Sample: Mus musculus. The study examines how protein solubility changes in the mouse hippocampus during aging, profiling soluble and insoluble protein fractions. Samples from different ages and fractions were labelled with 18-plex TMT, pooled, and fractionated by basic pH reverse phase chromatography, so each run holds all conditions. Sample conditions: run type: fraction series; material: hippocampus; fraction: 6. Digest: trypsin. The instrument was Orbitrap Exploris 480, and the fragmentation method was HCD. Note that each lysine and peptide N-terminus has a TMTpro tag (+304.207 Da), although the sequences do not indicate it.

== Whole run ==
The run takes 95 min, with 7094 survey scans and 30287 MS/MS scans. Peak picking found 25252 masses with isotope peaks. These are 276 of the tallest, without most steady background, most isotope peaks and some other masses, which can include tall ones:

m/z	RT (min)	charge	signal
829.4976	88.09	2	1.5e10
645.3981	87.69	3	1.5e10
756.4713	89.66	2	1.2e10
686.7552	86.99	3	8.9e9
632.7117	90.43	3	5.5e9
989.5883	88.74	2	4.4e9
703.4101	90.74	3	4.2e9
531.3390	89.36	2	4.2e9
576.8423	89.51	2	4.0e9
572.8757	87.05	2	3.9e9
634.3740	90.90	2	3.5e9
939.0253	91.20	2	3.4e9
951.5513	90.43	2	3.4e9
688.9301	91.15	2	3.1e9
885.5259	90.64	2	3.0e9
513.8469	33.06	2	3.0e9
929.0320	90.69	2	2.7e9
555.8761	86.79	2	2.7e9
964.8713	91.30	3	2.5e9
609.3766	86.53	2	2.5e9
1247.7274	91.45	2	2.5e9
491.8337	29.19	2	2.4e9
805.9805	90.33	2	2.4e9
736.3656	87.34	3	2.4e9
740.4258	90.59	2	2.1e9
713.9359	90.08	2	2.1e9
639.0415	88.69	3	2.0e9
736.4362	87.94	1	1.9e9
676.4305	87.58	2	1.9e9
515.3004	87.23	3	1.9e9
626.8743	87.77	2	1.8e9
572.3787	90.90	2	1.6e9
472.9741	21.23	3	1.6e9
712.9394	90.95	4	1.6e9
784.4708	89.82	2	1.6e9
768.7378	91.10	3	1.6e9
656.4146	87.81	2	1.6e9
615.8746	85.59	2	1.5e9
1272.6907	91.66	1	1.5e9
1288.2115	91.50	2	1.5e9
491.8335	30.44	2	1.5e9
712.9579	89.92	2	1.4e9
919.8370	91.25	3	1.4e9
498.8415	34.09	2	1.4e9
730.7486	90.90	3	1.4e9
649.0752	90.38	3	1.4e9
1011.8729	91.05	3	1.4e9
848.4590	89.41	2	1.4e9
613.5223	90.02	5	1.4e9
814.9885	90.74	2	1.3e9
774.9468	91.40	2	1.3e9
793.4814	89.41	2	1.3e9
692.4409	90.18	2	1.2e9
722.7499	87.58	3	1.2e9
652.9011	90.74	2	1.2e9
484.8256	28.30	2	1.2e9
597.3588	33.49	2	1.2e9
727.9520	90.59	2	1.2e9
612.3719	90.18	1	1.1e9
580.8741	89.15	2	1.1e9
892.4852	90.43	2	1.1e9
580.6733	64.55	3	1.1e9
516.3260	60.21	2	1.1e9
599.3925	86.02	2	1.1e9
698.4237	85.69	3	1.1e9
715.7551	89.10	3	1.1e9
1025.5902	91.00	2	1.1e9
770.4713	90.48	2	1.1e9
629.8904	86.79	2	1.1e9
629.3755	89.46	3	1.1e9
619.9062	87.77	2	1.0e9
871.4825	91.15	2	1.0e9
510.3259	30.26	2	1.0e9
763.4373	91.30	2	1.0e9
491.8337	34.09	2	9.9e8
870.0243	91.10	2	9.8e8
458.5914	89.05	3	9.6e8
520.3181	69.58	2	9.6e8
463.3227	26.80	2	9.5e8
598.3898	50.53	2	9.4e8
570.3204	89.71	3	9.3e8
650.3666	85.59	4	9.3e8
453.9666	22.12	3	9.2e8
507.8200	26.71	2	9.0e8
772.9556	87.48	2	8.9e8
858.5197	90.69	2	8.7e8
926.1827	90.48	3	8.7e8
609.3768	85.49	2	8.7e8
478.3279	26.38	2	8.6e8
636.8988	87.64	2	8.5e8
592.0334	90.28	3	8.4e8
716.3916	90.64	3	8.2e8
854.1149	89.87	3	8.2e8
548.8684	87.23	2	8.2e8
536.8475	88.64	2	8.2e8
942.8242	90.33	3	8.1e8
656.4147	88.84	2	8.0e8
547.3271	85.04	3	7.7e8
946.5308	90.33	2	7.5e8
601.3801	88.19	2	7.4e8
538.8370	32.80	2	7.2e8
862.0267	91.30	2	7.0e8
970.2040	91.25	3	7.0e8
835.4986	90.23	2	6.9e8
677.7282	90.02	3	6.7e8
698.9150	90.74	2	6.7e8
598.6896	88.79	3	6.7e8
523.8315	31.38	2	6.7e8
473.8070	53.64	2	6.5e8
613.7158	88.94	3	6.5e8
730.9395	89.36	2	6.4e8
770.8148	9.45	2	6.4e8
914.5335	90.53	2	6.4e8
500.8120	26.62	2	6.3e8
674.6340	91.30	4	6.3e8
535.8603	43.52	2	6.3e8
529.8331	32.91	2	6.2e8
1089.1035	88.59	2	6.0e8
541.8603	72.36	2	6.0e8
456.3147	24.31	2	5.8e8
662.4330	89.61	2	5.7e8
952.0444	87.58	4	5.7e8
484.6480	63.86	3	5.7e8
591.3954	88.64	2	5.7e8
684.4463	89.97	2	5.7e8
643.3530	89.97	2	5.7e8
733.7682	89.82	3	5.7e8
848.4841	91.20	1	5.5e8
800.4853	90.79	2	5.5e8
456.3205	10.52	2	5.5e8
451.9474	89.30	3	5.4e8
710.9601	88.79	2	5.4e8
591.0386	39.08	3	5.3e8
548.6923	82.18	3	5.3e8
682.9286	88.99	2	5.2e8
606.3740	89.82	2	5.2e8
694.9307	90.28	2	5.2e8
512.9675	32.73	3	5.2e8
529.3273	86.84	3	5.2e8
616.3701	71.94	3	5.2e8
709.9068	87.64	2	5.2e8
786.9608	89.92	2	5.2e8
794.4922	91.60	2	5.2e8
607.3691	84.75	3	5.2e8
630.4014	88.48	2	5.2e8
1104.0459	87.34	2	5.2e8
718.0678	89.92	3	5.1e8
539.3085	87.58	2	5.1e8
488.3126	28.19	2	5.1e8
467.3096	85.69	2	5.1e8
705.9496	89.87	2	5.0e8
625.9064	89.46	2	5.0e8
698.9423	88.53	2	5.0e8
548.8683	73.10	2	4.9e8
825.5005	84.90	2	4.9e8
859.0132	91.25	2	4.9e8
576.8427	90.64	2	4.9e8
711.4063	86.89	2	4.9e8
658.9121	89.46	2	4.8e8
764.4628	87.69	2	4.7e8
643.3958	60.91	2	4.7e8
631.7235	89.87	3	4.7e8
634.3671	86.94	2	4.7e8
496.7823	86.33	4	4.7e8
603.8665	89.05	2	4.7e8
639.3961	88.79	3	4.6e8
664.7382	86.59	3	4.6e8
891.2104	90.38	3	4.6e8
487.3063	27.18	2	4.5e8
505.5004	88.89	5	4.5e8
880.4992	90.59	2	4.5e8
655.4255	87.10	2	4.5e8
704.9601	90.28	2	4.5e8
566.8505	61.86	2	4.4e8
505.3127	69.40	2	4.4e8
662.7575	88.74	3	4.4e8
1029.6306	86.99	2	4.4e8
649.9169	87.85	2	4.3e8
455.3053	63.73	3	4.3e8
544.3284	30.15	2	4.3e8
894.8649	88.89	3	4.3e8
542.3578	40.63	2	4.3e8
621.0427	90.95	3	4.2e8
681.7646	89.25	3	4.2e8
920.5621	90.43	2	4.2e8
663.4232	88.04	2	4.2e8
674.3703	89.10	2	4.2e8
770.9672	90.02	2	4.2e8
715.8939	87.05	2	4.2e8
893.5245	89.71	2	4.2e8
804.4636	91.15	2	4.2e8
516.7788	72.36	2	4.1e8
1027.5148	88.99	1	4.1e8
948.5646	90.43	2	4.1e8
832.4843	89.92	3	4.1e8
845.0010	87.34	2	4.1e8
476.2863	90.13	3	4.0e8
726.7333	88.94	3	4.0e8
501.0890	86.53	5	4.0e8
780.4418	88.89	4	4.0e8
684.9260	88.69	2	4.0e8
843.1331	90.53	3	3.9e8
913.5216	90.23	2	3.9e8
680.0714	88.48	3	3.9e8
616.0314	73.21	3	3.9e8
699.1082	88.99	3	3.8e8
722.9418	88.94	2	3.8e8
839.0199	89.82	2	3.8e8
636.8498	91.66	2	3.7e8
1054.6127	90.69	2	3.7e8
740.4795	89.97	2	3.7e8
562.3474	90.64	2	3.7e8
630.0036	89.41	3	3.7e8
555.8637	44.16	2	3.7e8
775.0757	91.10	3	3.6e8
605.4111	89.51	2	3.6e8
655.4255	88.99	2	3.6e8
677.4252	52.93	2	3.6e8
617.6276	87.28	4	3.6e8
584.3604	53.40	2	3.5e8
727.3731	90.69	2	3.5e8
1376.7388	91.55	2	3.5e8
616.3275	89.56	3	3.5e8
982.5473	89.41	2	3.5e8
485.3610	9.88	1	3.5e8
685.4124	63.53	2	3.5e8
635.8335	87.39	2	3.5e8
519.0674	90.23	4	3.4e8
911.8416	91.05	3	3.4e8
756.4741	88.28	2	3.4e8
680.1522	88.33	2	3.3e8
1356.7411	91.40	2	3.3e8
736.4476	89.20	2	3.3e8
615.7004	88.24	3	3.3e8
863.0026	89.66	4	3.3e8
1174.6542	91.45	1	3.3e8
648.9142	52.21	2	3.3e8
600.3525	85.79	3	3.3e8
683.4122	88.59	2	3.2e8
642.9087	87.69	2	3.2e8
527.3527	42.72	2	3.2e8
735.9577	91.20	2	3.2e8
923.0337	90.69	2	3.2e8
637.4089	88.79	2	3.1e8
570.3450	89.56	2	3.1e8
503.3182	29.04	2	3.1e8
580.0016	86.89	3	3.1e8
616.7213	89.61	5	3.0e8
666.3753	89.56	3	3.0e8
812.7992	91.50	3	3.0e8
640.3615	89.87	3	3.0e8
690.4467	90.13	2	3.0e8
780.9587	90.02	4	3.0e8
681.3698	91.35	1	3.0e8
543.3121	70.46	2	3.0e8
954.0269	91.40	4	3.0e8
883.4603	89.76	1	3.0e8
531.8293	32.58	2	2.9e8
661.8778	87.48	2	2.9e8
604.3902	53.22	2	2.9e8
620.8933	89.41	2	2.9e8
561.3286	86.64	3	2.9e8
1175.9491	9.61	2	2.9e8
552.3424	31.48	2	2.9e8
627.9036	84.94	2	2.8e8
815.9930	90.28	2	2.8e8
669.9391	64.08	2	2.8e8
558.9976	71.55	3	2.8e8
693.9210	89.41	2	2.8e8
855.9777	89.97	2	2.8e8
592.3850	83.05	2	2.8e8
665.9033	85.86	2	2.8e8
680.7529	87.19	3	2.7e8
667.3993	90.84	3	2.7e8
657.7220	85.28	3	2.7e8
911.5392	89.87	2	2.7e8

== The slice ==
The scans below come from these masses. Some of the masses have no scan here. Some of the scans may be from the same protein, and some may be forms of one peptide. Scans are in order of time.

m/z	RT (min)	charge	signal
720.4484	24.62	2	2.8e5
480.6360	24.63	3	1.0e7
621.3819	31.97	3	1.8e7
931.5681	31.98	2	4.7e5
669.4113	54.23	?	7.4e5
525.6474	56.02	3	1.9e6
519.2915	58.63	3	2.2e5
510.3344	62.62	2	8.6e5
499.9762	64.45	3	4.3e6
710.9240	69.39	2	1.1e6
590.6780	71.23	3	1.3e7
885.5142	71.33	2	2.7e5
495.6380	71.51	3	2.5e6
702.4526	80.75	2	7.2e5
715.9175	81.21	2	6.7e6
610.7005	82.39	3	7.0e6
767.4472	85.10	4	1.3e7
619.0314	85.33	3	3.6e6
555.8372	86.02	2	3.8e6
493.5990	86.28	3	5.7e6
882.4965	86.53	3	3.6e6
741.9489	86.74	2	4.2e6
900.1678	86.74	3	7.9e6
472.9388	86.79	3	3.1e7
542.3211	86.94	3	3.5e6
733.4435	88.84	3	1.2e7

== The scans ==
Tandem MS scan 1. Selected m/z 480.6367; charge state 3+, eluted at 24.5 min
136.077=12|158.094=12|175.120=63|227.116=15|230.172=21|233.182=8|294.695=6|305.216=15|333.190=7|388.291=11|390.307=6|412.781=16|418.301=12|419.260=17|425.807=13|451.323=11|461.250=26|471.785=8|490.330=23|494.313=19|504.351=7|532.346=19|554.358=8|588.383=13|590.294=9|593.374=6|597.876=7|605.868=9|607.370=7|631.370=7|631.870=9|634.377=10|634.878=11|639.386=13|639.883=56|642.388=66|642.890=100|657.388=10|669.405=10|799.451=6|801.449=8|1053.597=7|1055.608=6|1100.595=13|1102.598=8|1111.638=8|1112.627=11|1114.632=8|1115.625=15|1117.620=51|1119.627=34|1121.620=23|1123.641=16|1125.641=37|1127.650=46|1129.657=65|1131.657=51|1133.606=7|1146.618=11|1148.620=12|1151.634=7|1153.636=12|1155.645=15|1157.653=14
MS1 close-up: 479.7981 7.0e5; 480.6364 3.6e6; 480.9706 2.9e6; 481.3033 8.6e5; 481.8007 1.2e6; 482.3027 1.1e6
What it could be:
1. IKEQSAR, probability 0.99
Source protein: Serine/threonine-protein kinase mTOR (Mtor, Q9JLN9)
Peak labels: 158.094 y1-NH3, 175.120 y1, 305.216 cleaved tag, 333.190 y3, 390.307 a1, 418.301 b1, 425.807 b2 2+, 461.250 y4, 490.330 b3 2+, 554.358 b4 2+, 590.294 y5, 597.876 b5 2+

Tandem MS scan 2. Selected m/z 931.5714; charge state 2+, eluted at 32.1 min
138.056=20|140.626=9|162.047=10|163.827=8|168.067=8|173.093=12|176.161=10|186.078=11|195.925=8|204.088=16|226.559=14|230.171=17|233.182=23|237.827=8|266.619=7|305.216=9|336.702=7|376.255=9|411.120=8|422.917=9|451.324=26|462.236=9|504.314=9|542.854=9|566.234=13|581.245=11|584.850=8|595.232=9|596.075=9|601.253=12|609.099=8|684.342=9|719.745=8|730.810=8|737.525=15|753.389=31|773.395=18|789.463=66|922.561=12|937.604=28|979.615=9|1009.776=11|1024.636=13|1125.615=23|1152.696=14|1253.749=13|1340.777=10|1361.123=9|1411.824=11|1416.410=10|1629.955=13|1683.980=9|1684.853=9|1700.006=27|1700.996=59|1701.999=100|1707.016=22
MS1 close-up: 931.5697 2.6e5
What it could be:
1. KAESQTSAK, probability 0.99
Source protein: G protein-regulated inducer of neurite outgrowth 1 (Gprin1, Q3UNH4)
Peak labels: 305.216 cleaved tag, 451.324 y1, 504.314 b4-NH3 2+, 737.525 b1, 922.561 p-H2O 2+, 937.604 b3, 1024.636 b4, 1125.615 y8, 1152.696 b5, 1253.749 b6, 1340.777 b7, 1411.824 b8

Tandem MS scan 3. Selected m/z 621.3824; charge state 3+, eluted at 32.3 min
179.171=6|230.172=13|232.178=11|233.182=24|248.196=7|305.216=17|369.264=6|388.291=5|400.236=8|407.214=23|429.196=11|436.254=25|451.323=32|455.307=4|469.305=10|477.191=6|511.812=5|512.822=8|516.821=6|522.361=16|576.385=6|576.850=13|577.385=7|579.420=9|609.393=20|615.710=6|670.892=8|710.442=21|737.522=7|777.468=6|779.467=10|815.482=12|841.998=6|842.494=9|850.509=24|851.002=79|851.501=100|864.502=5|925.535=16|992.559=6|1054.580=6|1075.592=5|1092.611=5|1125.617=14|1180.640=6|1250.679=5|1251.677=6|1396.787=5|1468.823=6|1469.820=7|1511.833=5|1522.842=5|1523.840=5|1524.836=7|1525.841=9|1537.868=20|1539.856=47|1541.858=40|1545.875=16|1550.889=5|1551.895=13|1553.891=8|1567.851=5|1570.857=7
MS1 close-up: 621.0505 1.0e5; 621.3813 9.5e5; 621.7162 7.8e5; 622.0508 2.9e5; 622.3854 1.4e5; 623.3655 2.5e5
Same neutral mass as scan 2, in a different charge state and at about the same time. The peaks in common include scan 2's b1, y1 and y8.
What it could be:
1. KAESQTSAK, probability 0.99
Source protein: G protein-regulated inducer of neurite outgrowth 1 (Gprin1, Q3UNH4)
Peak labels: 305.216 cleaved tag, 369.264 b1 2+, 451.323 y1, 469.305 b3 2+, 512.822 b4 2+, 522.361 y2, 576.850 b5 2+, 609.393 y3, 615.710 p-NH3 3+, 670.892 b7 2+, 710.442 y4, 737.522 b1, 925.535 y6, 1054.580 y7, 1125.617 y8

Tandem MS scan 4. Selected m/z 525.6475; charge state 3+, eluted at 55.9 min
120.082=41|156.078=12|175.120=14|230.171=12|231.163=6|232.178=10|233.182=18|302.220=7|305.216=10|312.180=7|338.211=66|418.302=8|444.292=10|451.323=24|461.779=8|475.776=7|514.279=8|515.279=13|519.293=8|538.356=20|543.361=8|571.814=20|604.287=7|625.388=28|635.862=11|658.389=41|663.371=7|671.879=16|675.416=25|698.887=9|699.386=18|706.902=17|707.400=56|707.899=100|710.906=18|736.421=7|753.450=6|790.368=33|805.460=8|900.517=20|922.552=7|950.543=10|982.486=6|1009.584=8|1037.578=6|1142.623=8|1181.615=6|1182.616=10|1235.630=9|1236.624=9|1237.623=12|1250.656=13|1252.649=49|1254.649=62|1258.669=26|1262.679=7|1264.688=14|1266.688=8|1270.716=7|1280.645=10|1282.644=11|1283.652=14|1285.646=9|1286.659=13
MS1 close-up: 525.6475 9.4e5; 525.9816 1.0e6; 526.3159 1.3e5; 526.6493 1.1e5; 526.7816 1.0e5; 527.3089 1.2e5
What it could be:
1. RVDFQSSK, probability 0.99
Source protein: Transcription factor HIVEP2 (Hivep2, Q3UHF7)
Peak labels: 120.082 immonium F, 231.163 b1 2+, 305.216 cleaved tag, 338.211 b3 2+, 451.323 y1, 475.776 b5 2+, 519.293 b6 2+, 538.356 y2, 543.361 b2-NH3, 625.388 y3, 658.389 b3-NH3, 675.416 b3, 736.421 y4-NH3, 753.450 y4, 805.460 b4-NH3, 900.517 y5, 922.552 a5, 950.543 b5, 1009.584 a6, 1037.578 b6

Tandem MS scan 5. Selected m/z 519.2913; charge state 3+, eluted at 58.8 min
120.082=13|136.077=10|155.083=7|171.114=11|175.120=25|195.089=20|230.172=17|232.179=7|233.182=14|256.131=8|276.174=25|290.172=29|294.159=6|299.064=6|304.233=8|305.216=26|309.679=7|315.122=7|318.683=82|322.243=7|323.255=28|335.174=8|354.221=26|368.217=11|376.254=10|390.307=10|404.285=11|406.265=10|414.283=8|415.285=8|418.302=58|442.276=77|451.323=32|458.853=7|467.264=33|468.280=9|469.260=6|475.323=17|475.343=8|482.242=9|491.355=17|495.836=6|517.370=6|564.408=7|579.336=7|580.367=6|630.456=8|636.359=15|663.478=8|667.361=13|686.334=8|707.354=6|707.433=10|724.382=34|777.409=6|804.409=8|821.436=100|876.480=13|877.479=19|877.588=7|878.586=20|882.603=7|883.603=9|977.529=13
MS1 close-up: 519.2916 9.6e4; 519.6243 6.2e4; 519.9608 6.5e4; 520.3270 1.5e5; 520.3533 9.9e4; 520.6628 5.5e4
What it could be:
1. HHGVPGPTFFR, probability 0.95
Source protein: Leucine zipper putative tumor suppressor 2 (Lzts2, Q91YU6)
Peak labels: 120.082 immonium F, 155.083 int PG, 175.120 y1, 195.089 int HG, 256.131 int GPT, 290.172 b2 2+, 294.159 int HGV, 305.216 cleaved tag, 309.679 b3-H2O 2+, 318.683 b3 2+, 368.217 b4 2+, 414.283 a1, 442.276 b1, 469.260 y3, 579.336 b2, 636.359 b3, 667.361 y5, 707.354 y6-NH3, 724.382 y6, 804.409 y7-NH3, 821.436 y7, 977.529 y9

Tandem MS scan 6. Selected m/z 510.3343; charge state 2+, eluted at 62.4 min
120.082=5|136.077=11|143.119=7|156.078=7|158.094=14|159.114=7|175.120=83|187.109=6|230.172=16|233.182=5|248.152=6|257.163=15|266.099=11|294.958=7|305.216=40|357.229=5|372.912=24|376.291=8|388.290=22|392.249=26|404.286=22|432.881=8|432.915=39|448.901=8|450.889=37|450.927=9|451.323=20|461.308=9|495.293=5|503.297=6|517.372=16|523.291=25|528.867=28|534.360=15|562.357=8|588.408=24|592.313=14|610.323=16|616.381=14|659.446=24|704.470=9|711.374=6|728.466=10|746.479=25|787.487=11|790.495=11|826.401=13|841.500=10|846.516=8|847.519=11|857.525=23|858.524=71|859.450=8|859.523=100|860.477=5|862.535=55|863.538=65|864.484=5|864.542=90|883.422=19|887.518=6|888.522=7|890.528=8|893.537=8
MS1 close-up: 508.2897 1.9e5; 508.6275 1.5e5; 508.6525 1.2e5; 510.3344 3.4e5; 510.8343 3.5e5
What it could be:
1. VLAASVR, probability 0.98
Source protein: Zinc finger protein 787 (Znf787, Q8BIF9)
Peak labels: 158.094 y1-NH3, 175.120 y1, 257.163 y2-NH3, 305.216 cleaved tag, 376.291 a1, 404.286 b1, 503.297 y5, 517.372 b2, 588.408 b3, 616.381 y6, 659.446 b4, 728.466 b5-H2O, 746.479 b5

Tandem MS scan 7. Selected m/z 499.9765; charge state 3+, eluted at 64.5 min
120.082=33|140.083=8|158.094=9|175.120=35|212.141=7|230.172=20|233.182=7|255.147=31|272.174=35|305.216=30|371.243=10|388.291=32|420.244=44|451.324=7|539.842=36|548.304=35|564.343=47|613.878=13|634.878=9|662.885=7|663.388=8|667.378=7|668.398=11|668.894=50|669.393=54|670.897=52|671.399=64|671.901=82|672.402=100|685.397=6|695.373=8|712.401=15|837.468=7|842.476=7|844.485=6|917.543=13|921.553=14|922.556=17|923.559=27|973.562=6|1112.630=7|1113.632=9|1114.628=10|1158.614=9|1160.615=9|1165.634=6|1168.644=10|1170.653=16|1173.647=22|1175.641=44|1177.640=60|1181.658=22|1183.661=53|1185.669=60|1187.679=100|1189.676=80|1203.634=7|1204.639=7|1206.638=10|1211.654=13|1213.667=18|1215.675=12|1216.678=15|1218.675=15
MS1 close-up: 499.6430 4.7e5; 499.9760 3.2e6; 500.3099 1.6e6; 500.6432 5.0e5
What it could be:
1. DQFKVPR, probability 0.99
Source protein: Hydroxyacylglutathione hydrolase, mitochondrial (Hagh, Q99KB8)
Peak labels: 120.082 immonium F, 158.094 y1-NH3, 175.120 y1, 255.147 y2-NH3, 272.174 y2, 305.216 cleaved tag, 371.243 y3, 420.244 b1, 539.842 y6 2+, 548.304 b2, 564.343 b4 2+, 613.878 b5 2+, 667.378 a3, 695.373 b3

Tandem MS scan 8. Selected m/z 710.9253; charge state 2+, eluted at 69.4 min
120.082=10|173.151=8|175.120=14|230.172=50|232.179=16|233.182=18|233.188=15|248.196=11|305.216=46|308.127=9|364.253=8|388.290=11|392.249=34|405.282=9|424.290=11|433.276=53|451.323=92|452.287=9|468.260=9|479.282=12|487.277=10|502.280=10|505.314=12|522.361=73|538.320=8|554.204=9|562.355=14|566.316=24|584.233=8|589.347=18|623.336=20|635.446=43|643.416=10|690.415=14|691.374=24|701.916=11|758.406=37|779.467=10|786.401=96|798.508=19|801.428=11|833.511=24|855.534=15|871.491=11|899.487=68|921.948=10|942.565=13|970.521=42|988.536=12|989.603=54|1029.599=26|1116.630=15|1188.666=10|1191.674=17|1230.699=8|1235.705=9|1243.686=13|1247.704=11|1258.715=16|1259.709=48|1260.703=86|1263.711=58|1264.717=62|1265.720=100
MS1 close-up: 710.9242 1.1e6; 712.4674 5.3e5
What it could be:
1. SSSGYLAK, probability 0.99
Source protein: Zinc finger FYVE domain-containing protein (Zfyve9, A2A8R0)
Peak labels: 305.216 cleaved tag, 308.127 int SGY, 364.253 a1, 392.249 b1, 451.323 y1, 479.282 b2, 522.361 y2, 538.320 a3, 566.316 b3, 623.336 b4, 635.446 y3, 701.916 p-H2O 2+, 758.406 a5, 786.401 b5, 798.508 y4, 855.534 y5, 871.491 a6, 899.487 b6, 942.565 y6, 970.521 b7, 1029.599 y7

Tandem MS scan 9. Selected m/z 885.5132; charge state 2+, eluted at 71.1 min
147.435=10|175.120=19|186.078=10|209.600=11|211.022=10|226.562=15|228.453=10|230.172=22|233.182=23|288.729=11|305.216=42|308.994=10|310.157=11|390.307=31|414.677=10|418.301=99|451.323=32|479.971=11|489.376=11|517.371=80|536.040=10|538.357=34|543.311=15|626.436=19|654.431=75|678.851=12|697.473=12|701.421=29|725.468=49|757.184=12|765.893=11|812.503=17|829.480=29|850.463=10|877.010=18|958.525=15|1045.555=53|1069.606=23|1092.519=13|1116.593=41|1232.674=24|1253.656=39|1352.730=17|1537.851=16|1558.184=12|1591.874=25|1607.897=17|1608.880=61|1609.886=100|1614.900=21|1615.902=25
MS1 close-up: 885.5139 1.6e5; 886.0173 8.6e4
What it could be:
1. LVHASEQYSK, probability 0.99
Source protein: Catenin delta-2 (Ctnnd2, O35927)
Peak labels: 305.216 cleaved tag, 390.307 a1, 418.301 b1, 451.323 y1, 489.376 a2, 517.371 b2, 538.357 y2, 626.436 a3, 654.431 b3, 697.473 a4, 701.421 y3, 725.468 b4, 812.503 b5, 829.480 y4, 958.525 y5, 1045.555 y6, 1069.606 b7, 1116.593 y7, 1232.674 b8, 1253.656 y8, 1352.730 y9

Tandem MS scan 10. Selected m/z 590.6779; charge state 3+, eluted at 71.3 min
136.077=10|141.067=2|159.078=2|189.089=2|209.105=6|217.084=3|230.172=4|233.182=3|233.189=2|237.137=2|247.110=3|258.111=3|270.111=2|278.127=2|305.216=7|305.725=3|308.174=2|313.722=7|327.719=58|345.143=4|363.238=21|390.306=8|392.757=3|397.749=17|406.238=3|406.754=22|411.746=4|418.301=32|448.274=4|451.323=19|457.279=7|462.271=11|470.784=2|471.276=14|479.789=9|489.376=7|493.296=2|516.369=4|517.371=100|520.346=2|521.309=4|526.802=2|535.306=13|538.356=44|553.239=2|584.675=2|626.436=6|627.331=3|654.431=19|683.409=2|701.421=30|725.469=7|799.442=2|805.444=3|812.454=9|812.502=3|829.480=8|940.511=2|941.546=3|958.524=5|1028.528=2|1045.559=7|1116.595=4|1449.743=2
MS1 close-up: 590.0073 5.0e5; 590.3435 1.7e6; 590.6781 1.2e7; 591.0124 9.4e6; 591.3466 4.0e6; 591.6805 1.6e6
The same neutral mass as scan 9, in a different charge state and at about the same time. The peaks in common include scan 9's b5, y1, y2, y3, y4, y5, y6 and y7.
What it could be:
1. LVHASEQYSK, probability 0.99
Source protein: Catenin delta-2 (Ctnnd2, O35927)
Peak labels: 136.077 immonium Y, 141.067 int AS-H2O, 159.078 int AS, 189.089 int SE-CO, 209.105 int HA, 217.084 int SE, 237.137 int VH, 258.111 int EQ, 305.216 cleaved tag, 308.174 int VHA, 327.719 b3 2+, 345.143 int SEQ, 363.238 b4 2+, 390.306 a1, 397.749 b5-H2O 2+, 406.238 y4-H2O 2+, 406.754 b5 2+, 418.301 b1, 451.323 y1, 462.271 b6-H2O 2+, 471.276 b6 2+, 489.376 a2, 517.371 b2, 520.346 y2-H2O, 535.306 b7 2+, 538.356 y2, 584.675 p-H2O 3+, 626.436 a3, 627.331 y8 2+, 654.431 b3, 683.409 y3-H2O, 701.421 y3, 725.469 b4, 812.454 y4-NH3, 812.502 b5, 829.480 y4, 940.511 y5-H2O, 941.546 b6, 958.524 y5, 1028.528 y6-NH3, 1045.559 y6, 1116.595 y7

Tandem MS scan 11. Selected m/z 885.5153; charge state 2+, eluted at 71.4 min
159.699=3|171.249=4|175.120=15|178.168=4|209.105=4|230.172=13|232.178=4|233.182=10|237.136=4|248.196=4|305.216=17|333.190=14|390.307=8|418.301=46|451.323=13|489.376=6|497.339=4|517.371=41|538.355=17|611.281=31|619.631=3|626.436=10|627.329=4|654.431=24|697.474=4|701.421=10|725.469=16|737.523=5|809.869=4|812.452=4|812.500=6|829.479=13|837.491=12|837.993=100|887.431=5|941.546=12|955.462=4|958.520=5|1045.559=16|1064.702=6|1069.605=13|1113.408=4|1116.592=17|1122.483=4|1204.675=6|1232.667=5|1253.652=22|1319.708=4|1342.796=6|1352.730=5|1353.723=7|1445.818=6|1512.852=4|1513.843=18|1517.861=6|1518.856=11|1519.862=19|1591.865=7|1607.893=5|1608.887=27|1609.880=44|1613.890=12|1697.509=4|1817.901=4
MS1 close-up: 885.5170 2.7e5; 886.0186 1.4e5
The same neutral mass as scan 10, at another charge and at about the same time. Shared peaks include scan 10's y1, y2, y3, y4, y5, y6, y7 and y8 2+.
What it could be:
1. LVHASEQYSK, probability 0.99
Source protein: Catenin delta-2 (Ctnnd2, O35927)
Peak labels: 209.105 int HA, 237.136 int VH, 305.216 cleaved tag, 390.307 a1, 418.301 b1, 451.323 y1, 489.376 a2, 517.371 b2, 538.355 y2, 626.436 a3, 627.329 y8 2+, 654.431 b3, 697.474 a4, 701.421 y3, 725.469 b4, 812.452 y4-NH3, 812.500 b5, 829.479 y4, 941.546 b6, 958.520 y5, 1045.559 y6, 1069.605 b7, 1116.592 y7, 1204.675 a8, 1232.667 b8, 1253.652 y8, 1319.708 b9, 1352.730 y9, 1353.723 y9 isotope

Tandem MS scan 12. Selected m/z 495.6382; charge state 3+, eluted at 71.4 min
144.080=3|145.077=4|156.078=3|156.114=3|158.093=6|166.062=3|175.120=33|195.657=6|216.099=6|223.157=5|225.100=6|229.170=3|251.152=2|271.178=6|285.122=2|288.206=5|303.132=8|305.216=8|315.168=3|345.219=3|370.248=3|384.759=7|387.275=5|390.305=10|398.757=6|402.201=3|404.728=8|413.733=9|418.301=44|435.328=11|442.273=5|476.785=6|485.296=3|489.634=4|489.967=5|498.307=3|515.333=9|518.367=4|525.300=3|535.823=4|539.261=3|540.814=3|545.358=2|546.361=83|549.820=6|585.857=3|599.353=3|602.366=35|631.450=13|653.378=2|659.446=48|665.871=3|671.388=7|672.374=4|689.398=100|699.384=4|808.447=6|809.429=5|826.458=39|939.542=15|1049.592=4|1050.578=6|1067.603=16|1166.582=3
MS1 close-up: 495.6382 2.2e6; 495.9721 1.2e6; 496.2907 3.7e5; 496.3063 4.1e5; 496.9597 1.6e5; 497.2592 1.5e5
What it could be:
1. IQLHSSQVLR, probability 0.99
Source protein: Catenin delta-2 (Ctnnd2, O35927)
Peak labels: 158.093 y1-NH3, 175.120 y1, 216.099 int SQ, 223.157 int LH-CO, 225.100 int HS, 251.152 int LH, 271.178 y2-NH3, 285.122 int SSQ-H2O, 288.206 y2, 303.132 int SSQ, 305.216 cleaved tag, 315.168 int SQV, 370.248 y3-NH3, 387.275 y3, 390.305 a1, 398.757 b4 2+, 402.201 int SSQV, 404.728 y7-H2O 2+, 413.733 y7 2+, 418.301 b1, 442.273 b5 2+, 476.785 b6-H2O 2+, 489.634 p-H2O 3+, 489.967 p-H2O 3+ isotope, 498.307 y4-NH3, 515.333 y4, 518.367 a2, 525.300 y9-H2O 2+, 540.814 b7-H2O 2+, 546.361 b2, 549.820 b7 2+, 599.353 b8 2+, 602.366 y5, 631.450 a3, 659.446 b3, 671.388 y6-H2O, 672.374 y6-NH3, 689.398 y6, 808.447 y7-H2O, 809.429 y7-NH3, 826.458 y7, 939.542 y8, 1049.592 y9-H2O, 1050.578 y9-NH3, 1067.603 y9

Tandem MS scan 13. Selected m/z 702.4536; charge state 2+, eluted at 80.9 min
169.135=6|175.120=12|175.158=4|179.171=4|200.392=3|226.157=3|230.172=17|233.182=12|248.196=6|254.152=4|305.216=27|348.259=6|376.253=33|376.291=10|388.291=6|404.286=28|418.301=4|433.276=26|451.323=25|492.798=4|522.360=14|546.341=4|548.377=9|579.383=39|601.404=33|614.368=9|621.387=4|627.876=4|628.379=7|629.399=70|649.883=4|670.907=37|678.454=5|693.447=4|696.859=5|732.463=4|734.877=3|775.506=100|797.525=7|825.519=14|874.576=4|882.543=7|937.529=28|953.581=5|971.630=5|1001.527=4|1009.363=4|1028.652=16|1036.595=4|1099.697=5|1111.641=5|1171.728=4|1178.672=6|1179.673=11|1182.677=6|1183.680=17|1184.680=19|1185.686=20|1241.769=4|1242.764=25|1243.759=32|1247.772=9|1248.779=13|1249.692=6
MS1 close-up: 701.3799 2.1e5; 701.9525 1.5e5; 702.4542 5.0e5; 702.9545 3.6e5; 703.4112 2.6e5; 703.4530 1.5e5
What it could be:
1. AGPVPVGAK, probability 0.99
Source protein: Period circadian protein homolog 1 (Per1, O35973)
Peak labels: 254.152 int GPV, 305.216 cleaved tag, 348.259 a1, 376.253 b1, 433.276 b2, 451.323 y1, 522.360 y2, 579.383 y3, 601.404 a4, 629.399 b4, 678.454 y4, 693.447 p-H2O 2+, 775.506 y5, 797.525 a6, 825.519 b6, 874.576 y6, 882.543 b7, 953.581 b8, 971.630 y7, 1028.652 y8

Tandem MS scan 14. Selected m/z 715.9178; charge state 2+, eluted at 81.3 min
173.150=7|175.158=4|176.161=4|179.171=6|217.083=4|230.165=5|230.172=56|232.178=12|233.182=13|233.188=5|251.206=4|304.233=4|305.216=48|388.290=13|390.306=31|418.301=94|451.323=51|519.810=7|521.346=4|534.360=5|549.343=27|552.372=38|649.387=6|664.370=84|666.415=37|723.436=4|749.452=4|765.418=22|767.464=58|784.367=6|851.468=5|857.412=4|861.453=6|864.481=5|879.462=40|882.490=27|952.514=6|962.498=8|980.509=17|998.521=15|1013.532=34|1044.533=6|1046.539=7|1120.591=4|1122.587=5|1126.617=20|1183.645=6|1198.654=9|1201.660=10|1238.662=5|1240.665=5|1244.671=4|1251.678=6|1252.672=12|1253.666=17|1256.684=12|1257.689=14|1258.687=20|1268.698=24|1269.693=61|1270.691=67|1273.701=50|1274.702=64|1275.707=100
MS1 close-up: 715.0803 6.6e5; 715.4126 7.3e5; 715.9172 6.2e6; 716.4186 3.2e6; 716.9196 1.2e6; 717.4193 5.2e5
What it could be:
1. LMDTNTK, probability 0.99
Source protein: Serine/threonine-protein kinase mTOR (Mtor, Q9JLN9)
Peak labels: 217.083 int DT, 305.216 cleaved tag, 390.306 a1, 418.301 b1, 451.323 y1, 521.346 a2, 534.360 y2-H2O, 549.343 b2, 552.372 y2, 649.387 y3-NH3, 664.370 b3, 666.415 y3, 749.452 y4-H2O, 765.418 b4, 767.464 y4, 851.468 a5, 861.453 b5-H2O, 864.481 y5-H2O, 879.462 b5, 882.490 y5, 952.514 a6, 962.498 b6-H2O, 980.509 b6, 1013.532 y6

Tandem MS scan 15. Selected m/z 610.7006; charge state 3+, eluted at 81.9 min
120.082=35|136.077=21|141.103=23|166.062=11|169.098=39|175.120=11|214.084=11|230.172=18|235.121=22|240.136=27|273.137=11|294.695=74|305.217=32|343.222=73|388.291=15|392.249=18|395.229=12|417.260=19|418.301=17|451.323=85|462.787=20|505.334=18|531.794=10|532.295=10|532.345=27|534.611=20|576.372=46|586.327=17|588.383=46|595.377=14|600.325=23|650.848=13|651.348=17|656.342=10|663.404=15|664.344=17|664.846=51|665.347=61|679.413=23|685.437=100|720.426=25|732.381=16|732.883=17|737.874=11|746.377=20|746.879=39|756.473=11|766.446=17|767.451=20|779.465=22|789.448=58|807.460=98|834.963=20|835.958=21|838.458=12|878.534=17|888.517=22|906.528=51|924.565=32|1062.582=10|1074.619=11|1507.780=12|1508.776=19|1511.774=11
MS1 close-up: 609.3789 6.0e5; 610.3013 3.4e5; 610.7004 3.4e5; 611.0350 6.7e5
What it could be:
1. SLASGSVPAAPHK, probability 0.99
Source protein: Microtubule-associated protein 4 (Map4, P27546)
Peak labels: 141.103 int PA-CO, 169.098 int PA, 235.121 int PH, 240.136 int PAA, 294.695 y2 2+, 305.217 cleaved tag, 343.222 y3 2+, 392.249 b1, 451.323 y1, 462.787 y6 2+, 505.334 b2, 576.372 b3, 588.383 y2, 663.404 b4, 685.437 y3, 720.426 b5, 756.473 y4, 779.465 a6, 789.448 b6-H2O, 807.460 b6, 878.534 a7, 888.517 b7-H2O, 906.528 b7, 924.565 y6, 1074.619 b9

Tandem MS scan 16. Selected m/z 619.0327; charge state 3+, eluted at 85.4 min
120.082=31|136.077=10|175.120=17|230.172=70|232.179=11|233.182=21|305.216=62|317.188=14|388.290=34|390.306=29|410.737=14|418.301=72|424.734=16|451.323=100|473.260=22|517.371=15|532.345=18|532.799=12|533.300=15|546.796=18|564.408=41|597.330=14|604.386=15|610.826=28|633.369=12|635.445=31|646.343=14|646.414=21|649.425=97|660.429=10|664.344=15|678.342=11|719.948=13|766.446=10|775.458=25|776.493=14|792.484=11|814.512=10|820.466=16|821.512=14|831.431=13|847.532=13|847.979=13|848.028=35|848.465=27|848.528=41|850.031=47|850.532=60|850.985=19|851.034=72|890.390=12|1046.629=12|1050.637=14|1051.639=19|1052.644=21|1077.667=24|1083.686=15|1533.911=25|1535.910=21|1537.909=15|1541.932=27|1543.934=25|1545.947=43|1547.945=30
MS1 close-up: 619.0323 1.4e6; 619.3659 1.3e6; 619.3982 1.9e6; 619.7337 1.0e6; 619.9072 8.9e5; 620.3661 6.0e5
What it could be:
1. RGDSQPFQALK, probability 0.99
Source protein: WW domain-containing adapter protein with coiled-coil (Wac, Q924H7)
Peak labels: 120.082 immonium F, 305.216 cleaved tag, 317.188 b3 2+, 424.734 b5 2+, 451.323 y1, 473.260 b6 2+, 546.796 b7 2+, 564.408 y2, 610.826 b8 2+, 633.369 b3, 635.445 y3, 646.343 b9 2+, 820.466 a5, 831.431 b5-NH3, 848.465 b5

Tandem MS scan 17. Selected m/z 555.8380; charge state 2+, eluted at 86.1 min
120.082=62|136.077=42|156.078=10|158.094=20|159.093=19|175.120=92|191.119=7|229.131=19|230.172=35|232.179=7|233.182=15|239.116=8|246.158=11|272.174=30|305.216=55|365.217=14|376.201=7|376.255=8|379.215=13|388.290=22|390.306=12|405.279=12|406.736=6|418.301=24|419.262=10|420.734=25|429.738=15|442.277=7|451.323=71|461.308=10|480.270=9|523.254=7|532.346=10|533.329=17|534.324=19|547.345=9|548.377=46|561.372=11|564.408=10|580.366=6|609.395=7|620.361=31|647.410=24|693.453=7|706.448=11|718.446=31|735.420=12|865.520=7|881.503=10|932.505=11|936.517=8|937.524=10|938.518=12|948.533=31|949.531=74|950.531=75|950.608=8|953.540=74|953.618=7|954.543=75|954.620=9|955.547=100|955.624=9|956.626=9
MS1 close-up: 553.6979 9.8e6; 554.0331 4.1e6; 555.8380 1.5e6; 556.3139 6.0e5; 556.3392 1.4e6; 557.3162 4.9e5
What it could be:
1. ASALAFAR, probability 0.99
Source protein: Dehydrogenase/reductase SDR family member 6 (Bdh2, Q8JZV9)
Peak labels: 120.082 immonium F, 158.094 y1-NH3, 175.120 y1, 229.131 y2-NH3, 246.158 y2, 305.216 cleaved tag, 376.201 y3-NH3, 376.255 b1, 534.324 b3, 647.410 b4, 718.446 b5, 735.420 y7, 865.520 b6

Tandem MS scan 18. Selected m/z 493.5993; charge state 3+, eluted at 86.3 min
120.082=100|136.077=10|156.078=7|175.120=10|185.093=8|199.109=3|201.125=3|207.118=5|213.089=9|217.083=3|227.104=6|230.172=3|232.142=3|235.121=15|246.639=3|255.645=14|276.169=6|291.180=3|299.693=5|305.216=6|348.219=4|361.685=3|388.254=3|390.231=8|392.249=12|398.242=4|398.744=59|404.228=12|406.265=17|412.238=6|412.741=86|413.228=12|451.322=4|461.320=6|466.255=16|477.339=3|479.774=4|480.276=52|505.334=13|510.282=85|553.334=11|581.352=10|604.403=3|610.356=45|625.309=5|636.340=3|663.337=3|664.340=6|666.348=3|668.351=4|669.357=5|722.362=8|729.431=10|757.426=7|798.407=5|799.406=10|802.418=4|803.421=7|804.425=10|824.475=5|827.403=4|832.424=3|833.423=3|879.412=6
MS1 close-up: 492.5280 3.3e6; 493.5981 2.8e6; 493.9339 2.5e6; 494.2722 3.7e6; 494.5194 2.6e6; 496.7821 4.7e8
What it could be:
1. TFGFPDPHTR, probability 0.99
Source protein: Hyaluronan and proteoglycan link protein 3 (Hapln3, Q80WM5)
Peak labels: 120.082 immonium F, 175.120 y1, 185.093 int PD-CO, 207.118 y3 2+, 213.089 int PD, 235.121 int PH, 246.639 y4-H2O 2+, 255.645 y4 2+, 276.169 y2, 305.216 cleaved tag, 361.685 y6 2+, 406.265 b1, 413.228 y3, 510.282 y4, 553.334 b2, 610.356 b3, 625.309 y5, 722.362 y6, 729.431 a4, 757.426 b4

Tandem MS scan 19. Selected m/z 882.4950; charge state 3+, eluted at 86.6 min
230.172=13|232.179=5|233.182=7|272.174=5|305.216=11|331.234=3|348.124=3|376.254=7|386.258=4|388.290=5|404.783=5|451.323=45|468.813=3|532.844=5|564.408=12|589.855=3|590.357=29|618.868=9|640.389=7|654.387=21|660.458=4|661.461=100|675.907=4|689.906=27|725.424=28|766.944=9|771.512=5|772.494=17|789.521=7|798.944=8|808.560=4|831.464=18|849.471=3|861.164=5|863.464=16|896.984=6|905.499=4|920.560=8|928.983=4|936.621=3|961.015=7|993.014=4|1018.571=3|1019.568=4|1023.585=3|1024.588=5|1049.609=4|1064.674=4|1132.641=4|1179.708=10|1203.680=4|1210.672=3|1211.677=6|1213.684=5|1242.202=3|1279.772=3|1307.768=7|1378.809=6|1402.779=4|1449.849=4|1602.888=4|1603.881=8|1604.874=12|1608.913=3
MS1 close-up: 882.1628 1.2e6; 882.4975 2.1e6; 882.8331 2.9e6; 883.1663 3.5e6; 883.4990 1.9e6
What it could be:
1. AKQQDGAAAM[Oxidation]EMQPLK, probability 0.99
Source protein: Plasma membrane calcium-transporting ATPase 2 (Atp2b2, Q9R0K7)
Peak labels: 305.216 cleaved tag, 331.234 y3 2+, 348.124 int AM[Oxidation]E, 376.254 b1, 404.783 b2 2+, 451.323 y1, 468.813 b3 2+, 532.844 b4 2+, 564.408 y2, 590.357 b5 2+, 618.868 b6 2+, 654.387 b7 2+, 661.461 y3, 689.906 b8 2+, 725.424 b9 2+, 771.512 y4-H2O, 772.494 y4-NH3, 789.521 y4, 798.944 b10 2+, 808.560 b2, 861.164 p-CH4SO 3+, 863.464 b11 2+, 920.560 y5, 928.983 b12 2+, 936.621 b3, 993.014 b13 2+, 1049.609 y6, 1064.674 b4, 1132.641 y7-CH4SO, 1179.708 b5, 1203.680 y8-CH4SO, 1279.772 a7, 1307.768 b7, 1378.809 b8, 1402.779 y11-CH4SO, 1449.849 b9

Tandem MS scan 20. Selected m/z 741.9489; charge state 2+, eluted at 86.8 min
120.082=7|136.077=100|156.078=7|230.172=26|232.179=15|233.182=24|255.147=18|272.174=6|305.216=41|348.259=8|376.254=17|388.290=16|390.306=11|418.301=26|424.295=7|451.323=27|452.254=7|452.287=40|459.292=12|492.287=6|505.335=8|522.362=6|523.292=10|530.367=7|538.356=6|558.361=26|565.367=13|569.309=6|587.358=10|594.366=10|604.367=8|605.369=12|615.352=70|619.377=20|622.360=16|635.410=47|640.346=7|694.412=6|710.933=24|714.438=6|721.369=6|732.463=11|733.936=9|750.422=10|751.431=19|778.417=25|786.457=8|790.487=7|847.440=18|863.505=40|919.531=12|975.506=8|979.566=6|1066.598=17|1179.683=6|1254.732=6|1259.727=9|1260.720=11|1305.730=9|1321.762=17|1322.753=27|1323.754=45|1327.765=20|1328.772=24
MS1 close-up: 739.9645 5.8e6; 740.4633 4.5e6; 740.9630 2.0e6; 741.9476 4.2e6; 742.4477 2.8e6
What it could be:
1. LSNLGENK, probability 0.90
Source protein: Roquin-2 (Rc3h2, P0C090)
Peak labels: 305.216 cleaved tag, 390.306 a1, 418.301 b1, 451.323 y1, 505.335 b2, 565.367 y2, 619.377 b3, 694.412 y3, 732.463 b4, 751.431 y4

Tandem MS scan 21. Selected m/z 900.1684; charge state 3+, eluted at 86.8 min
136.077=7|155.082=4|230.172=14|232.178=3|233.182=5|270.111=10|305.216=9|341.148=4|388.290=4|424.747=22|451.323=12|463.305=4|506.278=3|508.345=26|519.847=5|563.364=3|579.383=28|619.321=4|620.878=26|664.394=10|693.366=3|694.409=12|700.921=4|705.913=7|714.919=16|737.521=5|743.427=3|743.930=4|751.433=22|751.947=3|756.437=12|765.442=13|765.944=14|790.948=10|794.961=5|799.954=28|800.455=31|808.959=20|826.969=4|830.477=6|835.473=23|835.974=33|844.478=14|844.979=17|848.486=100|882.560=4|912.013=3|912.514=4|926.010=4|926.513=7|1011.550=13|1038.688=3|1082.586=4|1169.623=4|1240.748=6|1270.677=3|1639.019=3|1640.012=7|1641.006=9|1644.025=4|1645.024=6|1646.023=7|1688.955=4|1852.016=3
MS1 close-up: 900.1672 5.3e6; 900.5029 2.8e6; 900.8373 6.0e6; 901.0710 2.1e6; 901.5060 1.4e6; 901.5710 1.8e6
What it could be:
1. KTSLSDSTTSAYPGDAGK, probability 0.99
Source protein: Rab3 GTPase-activating protein catalytic subunit (Rab3gap1, Q80UJ7)
Peak labels: 136.077 immonium Y, 155.082 int PG, 270.111 int PGD, 305.216 cleaved tag, 341.148 int PGDA, 424.747 y6 2+, 451.323 y1, 463.305 b3 2+, 506.278 y7 2+, 508.345 y2, 519.847 b4 2+, 563.364 b5 2+, 579.383 y3, 620.878 b6 2+, 664.394 b7 2+, 694.409 y4, 705.913 b8-H2O 2+, 714.919 b8 2+, 737.521 b1, 751.433 y5, 756.437 b9-H2O 2+, 765.442 b9 2+, 765.944 b9 2+ isotope, 799.954 b10-H2O 2+, 800.455 b10-H2O 2+ isotope, 808.959 b10 2+, 830.477 y6-H2O, 835.473 b11-H2O 2+, 835.974 b11-H2O 2+ isotope, 844.478 b11 2+, 844.979 b11 2+ isotope, 848.486 y6, 926.010 b12 2+, 926.513 b12 2+ isotope, 1011.550 y7, 1038.688 b4, 1082.586 y8, 1169.623 y9, 1240.748 b6, 1270.677 y10

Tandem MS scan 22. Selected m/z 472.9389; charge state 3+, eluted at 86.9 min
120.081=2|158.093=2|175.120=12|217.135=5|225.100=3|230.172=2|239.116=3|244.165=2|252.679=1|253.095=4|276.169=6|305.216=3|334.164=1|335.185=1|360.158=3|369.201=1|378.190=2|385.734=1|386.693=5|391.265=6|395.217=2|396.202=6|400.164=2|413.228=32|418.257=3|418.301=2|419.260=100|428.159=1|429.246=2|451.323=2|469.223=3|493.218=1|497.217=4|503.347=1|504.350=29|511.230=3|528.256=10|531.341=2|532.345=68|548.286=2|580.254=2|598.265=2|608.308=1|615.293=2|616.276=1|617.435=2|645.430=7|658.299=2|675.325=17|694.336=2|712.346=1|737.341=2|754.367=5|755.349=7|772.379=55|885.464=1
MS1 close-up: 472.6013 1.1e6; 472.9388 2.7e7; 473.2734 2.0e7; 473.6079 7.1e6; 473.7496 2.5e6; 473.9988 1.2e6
What it could be:
1. NILPFDHTR, probability 0.99
Source protein: Tyrosine-protein phosphatase non-receptor type 11 (Ptpn11, P35235)
Peak labels: 120.081 immonium F, 158.093 y1-NH3, 175.120 y1, 225.100 int DH-CO, 239.116 int HT, 253.095 int DH, 276.169 y2, 305.216 cleaved tag, 360.158 int PFD, 386.693 y6 2+, 391.265 a1, 395.217 y3-H2O, 396.202 y3-NH3, 400.164 int FDH, 413.228 y3, 419.260 b1, 497.217 int PFDH, 504.350 a2, 511.230 y4-NH3, 528.256 y4, 532.345 b2, 598.265 int PFDHT, 617.435 a3, 645.430 b3, 658.299 y5-NH3, 675.325 y5, 754.367 y6-H2O, 755.349 y6-NH3, 772.379 y6, 885.464 y7

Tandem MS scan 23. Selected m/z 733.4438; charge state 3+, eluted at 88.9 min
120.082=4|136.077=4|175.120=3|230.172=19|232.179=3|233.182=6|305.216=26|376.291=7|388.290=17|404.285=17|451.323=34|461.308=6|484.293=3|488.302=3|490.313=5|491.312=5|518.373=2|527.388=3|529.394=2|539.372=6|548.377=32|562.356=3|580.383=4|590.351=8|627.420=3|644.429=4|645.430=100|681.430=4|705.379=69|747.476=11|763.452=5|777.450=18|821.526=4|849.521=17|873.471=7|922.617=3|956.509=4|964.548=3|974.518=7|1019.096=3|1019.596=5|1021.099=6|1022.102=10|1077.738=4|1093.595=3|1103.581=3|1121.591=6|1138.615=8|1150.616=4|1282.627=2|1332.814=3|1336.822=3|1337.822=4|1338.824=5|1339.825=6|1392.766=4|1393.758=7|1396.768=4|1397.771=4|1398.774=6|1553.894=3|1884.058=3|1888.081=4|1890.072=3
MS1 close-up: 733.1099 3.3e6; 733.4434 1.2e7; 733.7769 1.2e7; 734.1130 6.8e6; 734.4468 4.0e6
What it could be:
1. VGEDPATFKPPK, probability 0.99
Source protein: Putative monooxygenase p33MONOX (P33monox, Q9DBN4)
Peak labels: 120.082 immonium F, 305.216 cleaved tag, 376.291 a1, 404.285 b1, 451.323 y1, 461.308 b2, 539.372 y4 2+, 548.377 y2, 562.356 a3, 580.383 int FK, 590.351 b3, 627.420 y3-H2O, 645.430 y3, 681.430 int TFK, 705.379 b4, 747.476 y8 2+, 777.450 b9 2+, 849.521 int PATFK, 873.471 b6, 956.509 b7-H2O, 974.518 b7, 1077.738 y4, 1093.595 a8, 1103.581 b8-H2O, 1121.591 b8, 1553.894 b9

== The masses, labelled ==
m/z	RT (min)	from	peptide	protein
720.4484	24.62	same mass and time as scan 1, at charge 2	IKEQSAR	Mtor
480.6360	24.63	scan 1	IKEQSAR	Mtor
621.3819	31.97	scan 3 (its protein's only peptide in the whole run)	KAESQTSAK	Gprin1 (rests on one peptide)
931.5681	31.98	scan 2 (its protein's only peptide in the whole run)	KAESQTSAK	Gprin1 (rests on one peptide)
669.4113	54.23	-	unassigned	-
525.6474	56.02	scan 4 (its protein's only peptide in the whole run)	RVDFQSSK	Hivep2 (rests on one peptide)
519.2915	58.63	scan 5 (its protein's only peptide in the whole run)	HHGVPGPTFFR	Lzts2 (rests on one peptide)
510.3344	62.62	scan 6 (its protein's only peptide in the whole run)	VLAASVR	Znf787 (rests on one peptide)
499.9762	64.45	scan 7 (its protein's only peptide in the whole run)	DQFKVPR	Hagh (rests on one peptide)
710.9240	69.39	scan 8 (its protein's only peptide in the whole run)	SSSGYLAK	Zfyve9 (rests on one peptide)
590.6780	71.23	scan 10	LVHASEQYSK	Ctnnd2
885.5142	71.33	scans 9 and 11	LVHASEQYSK	Ctnnd2
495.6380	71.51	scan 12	IQLHSSQVLR	Ctnnd2
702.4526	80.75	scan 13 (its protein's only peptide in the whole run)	AGPVPVGAK	Per1 (rests on one peptide)
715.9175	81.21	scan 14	LMDTNTK	Mtor
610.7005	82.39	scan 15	SLASGSVPAAPHK	Map4
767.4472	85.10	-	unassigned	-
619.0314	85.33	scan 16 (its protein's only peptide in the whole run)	RGDSQPFQALK	Wac (rests on one peptide)
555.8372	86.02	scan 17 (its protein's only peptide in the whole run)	ASALAFAR	Bdh2 (rests on one peptide)
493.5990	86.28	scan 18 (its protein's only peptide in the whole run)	TFGFPDPHTR	Hapln3 (rests on one peptide)
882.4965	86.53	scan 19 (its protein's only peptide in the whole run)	AKQQDGAAAM[Oxidation]EMQPLK	Atp2b2 (rests on one peptide)
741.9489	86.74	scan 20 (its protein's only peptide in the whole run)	LSNLGENK	Rc3h2 (rests on one peptide)
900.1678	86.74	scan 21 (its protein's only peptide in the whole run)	KTSLSDSTTSAYPGDAGK	Rab3gap1 (rests on one peptide)
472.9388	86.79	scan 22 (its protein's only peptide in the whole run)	NILPFDHTR	Ptpn11 (rests on one peptide)
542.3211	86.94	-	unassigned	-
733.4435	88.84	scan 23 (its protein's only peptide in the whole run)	VGEDPATFKPPK	P33monox (rests on one peptide)

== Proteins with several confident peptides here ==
- Scans 1 and 14: 2 peptides of Serine/threonine-protein kinase mTOR (Mtor, Q9JLN9). These scans cover residues 749-755 and 2431-2437 of its 2549 residues.
- Scans 9, 10, 11 and 12: 2 peptides of Catenin delta-2 (Ctnnd2, O35927). These scans cover residues 362-371 and 701-710 of its 1247 residues.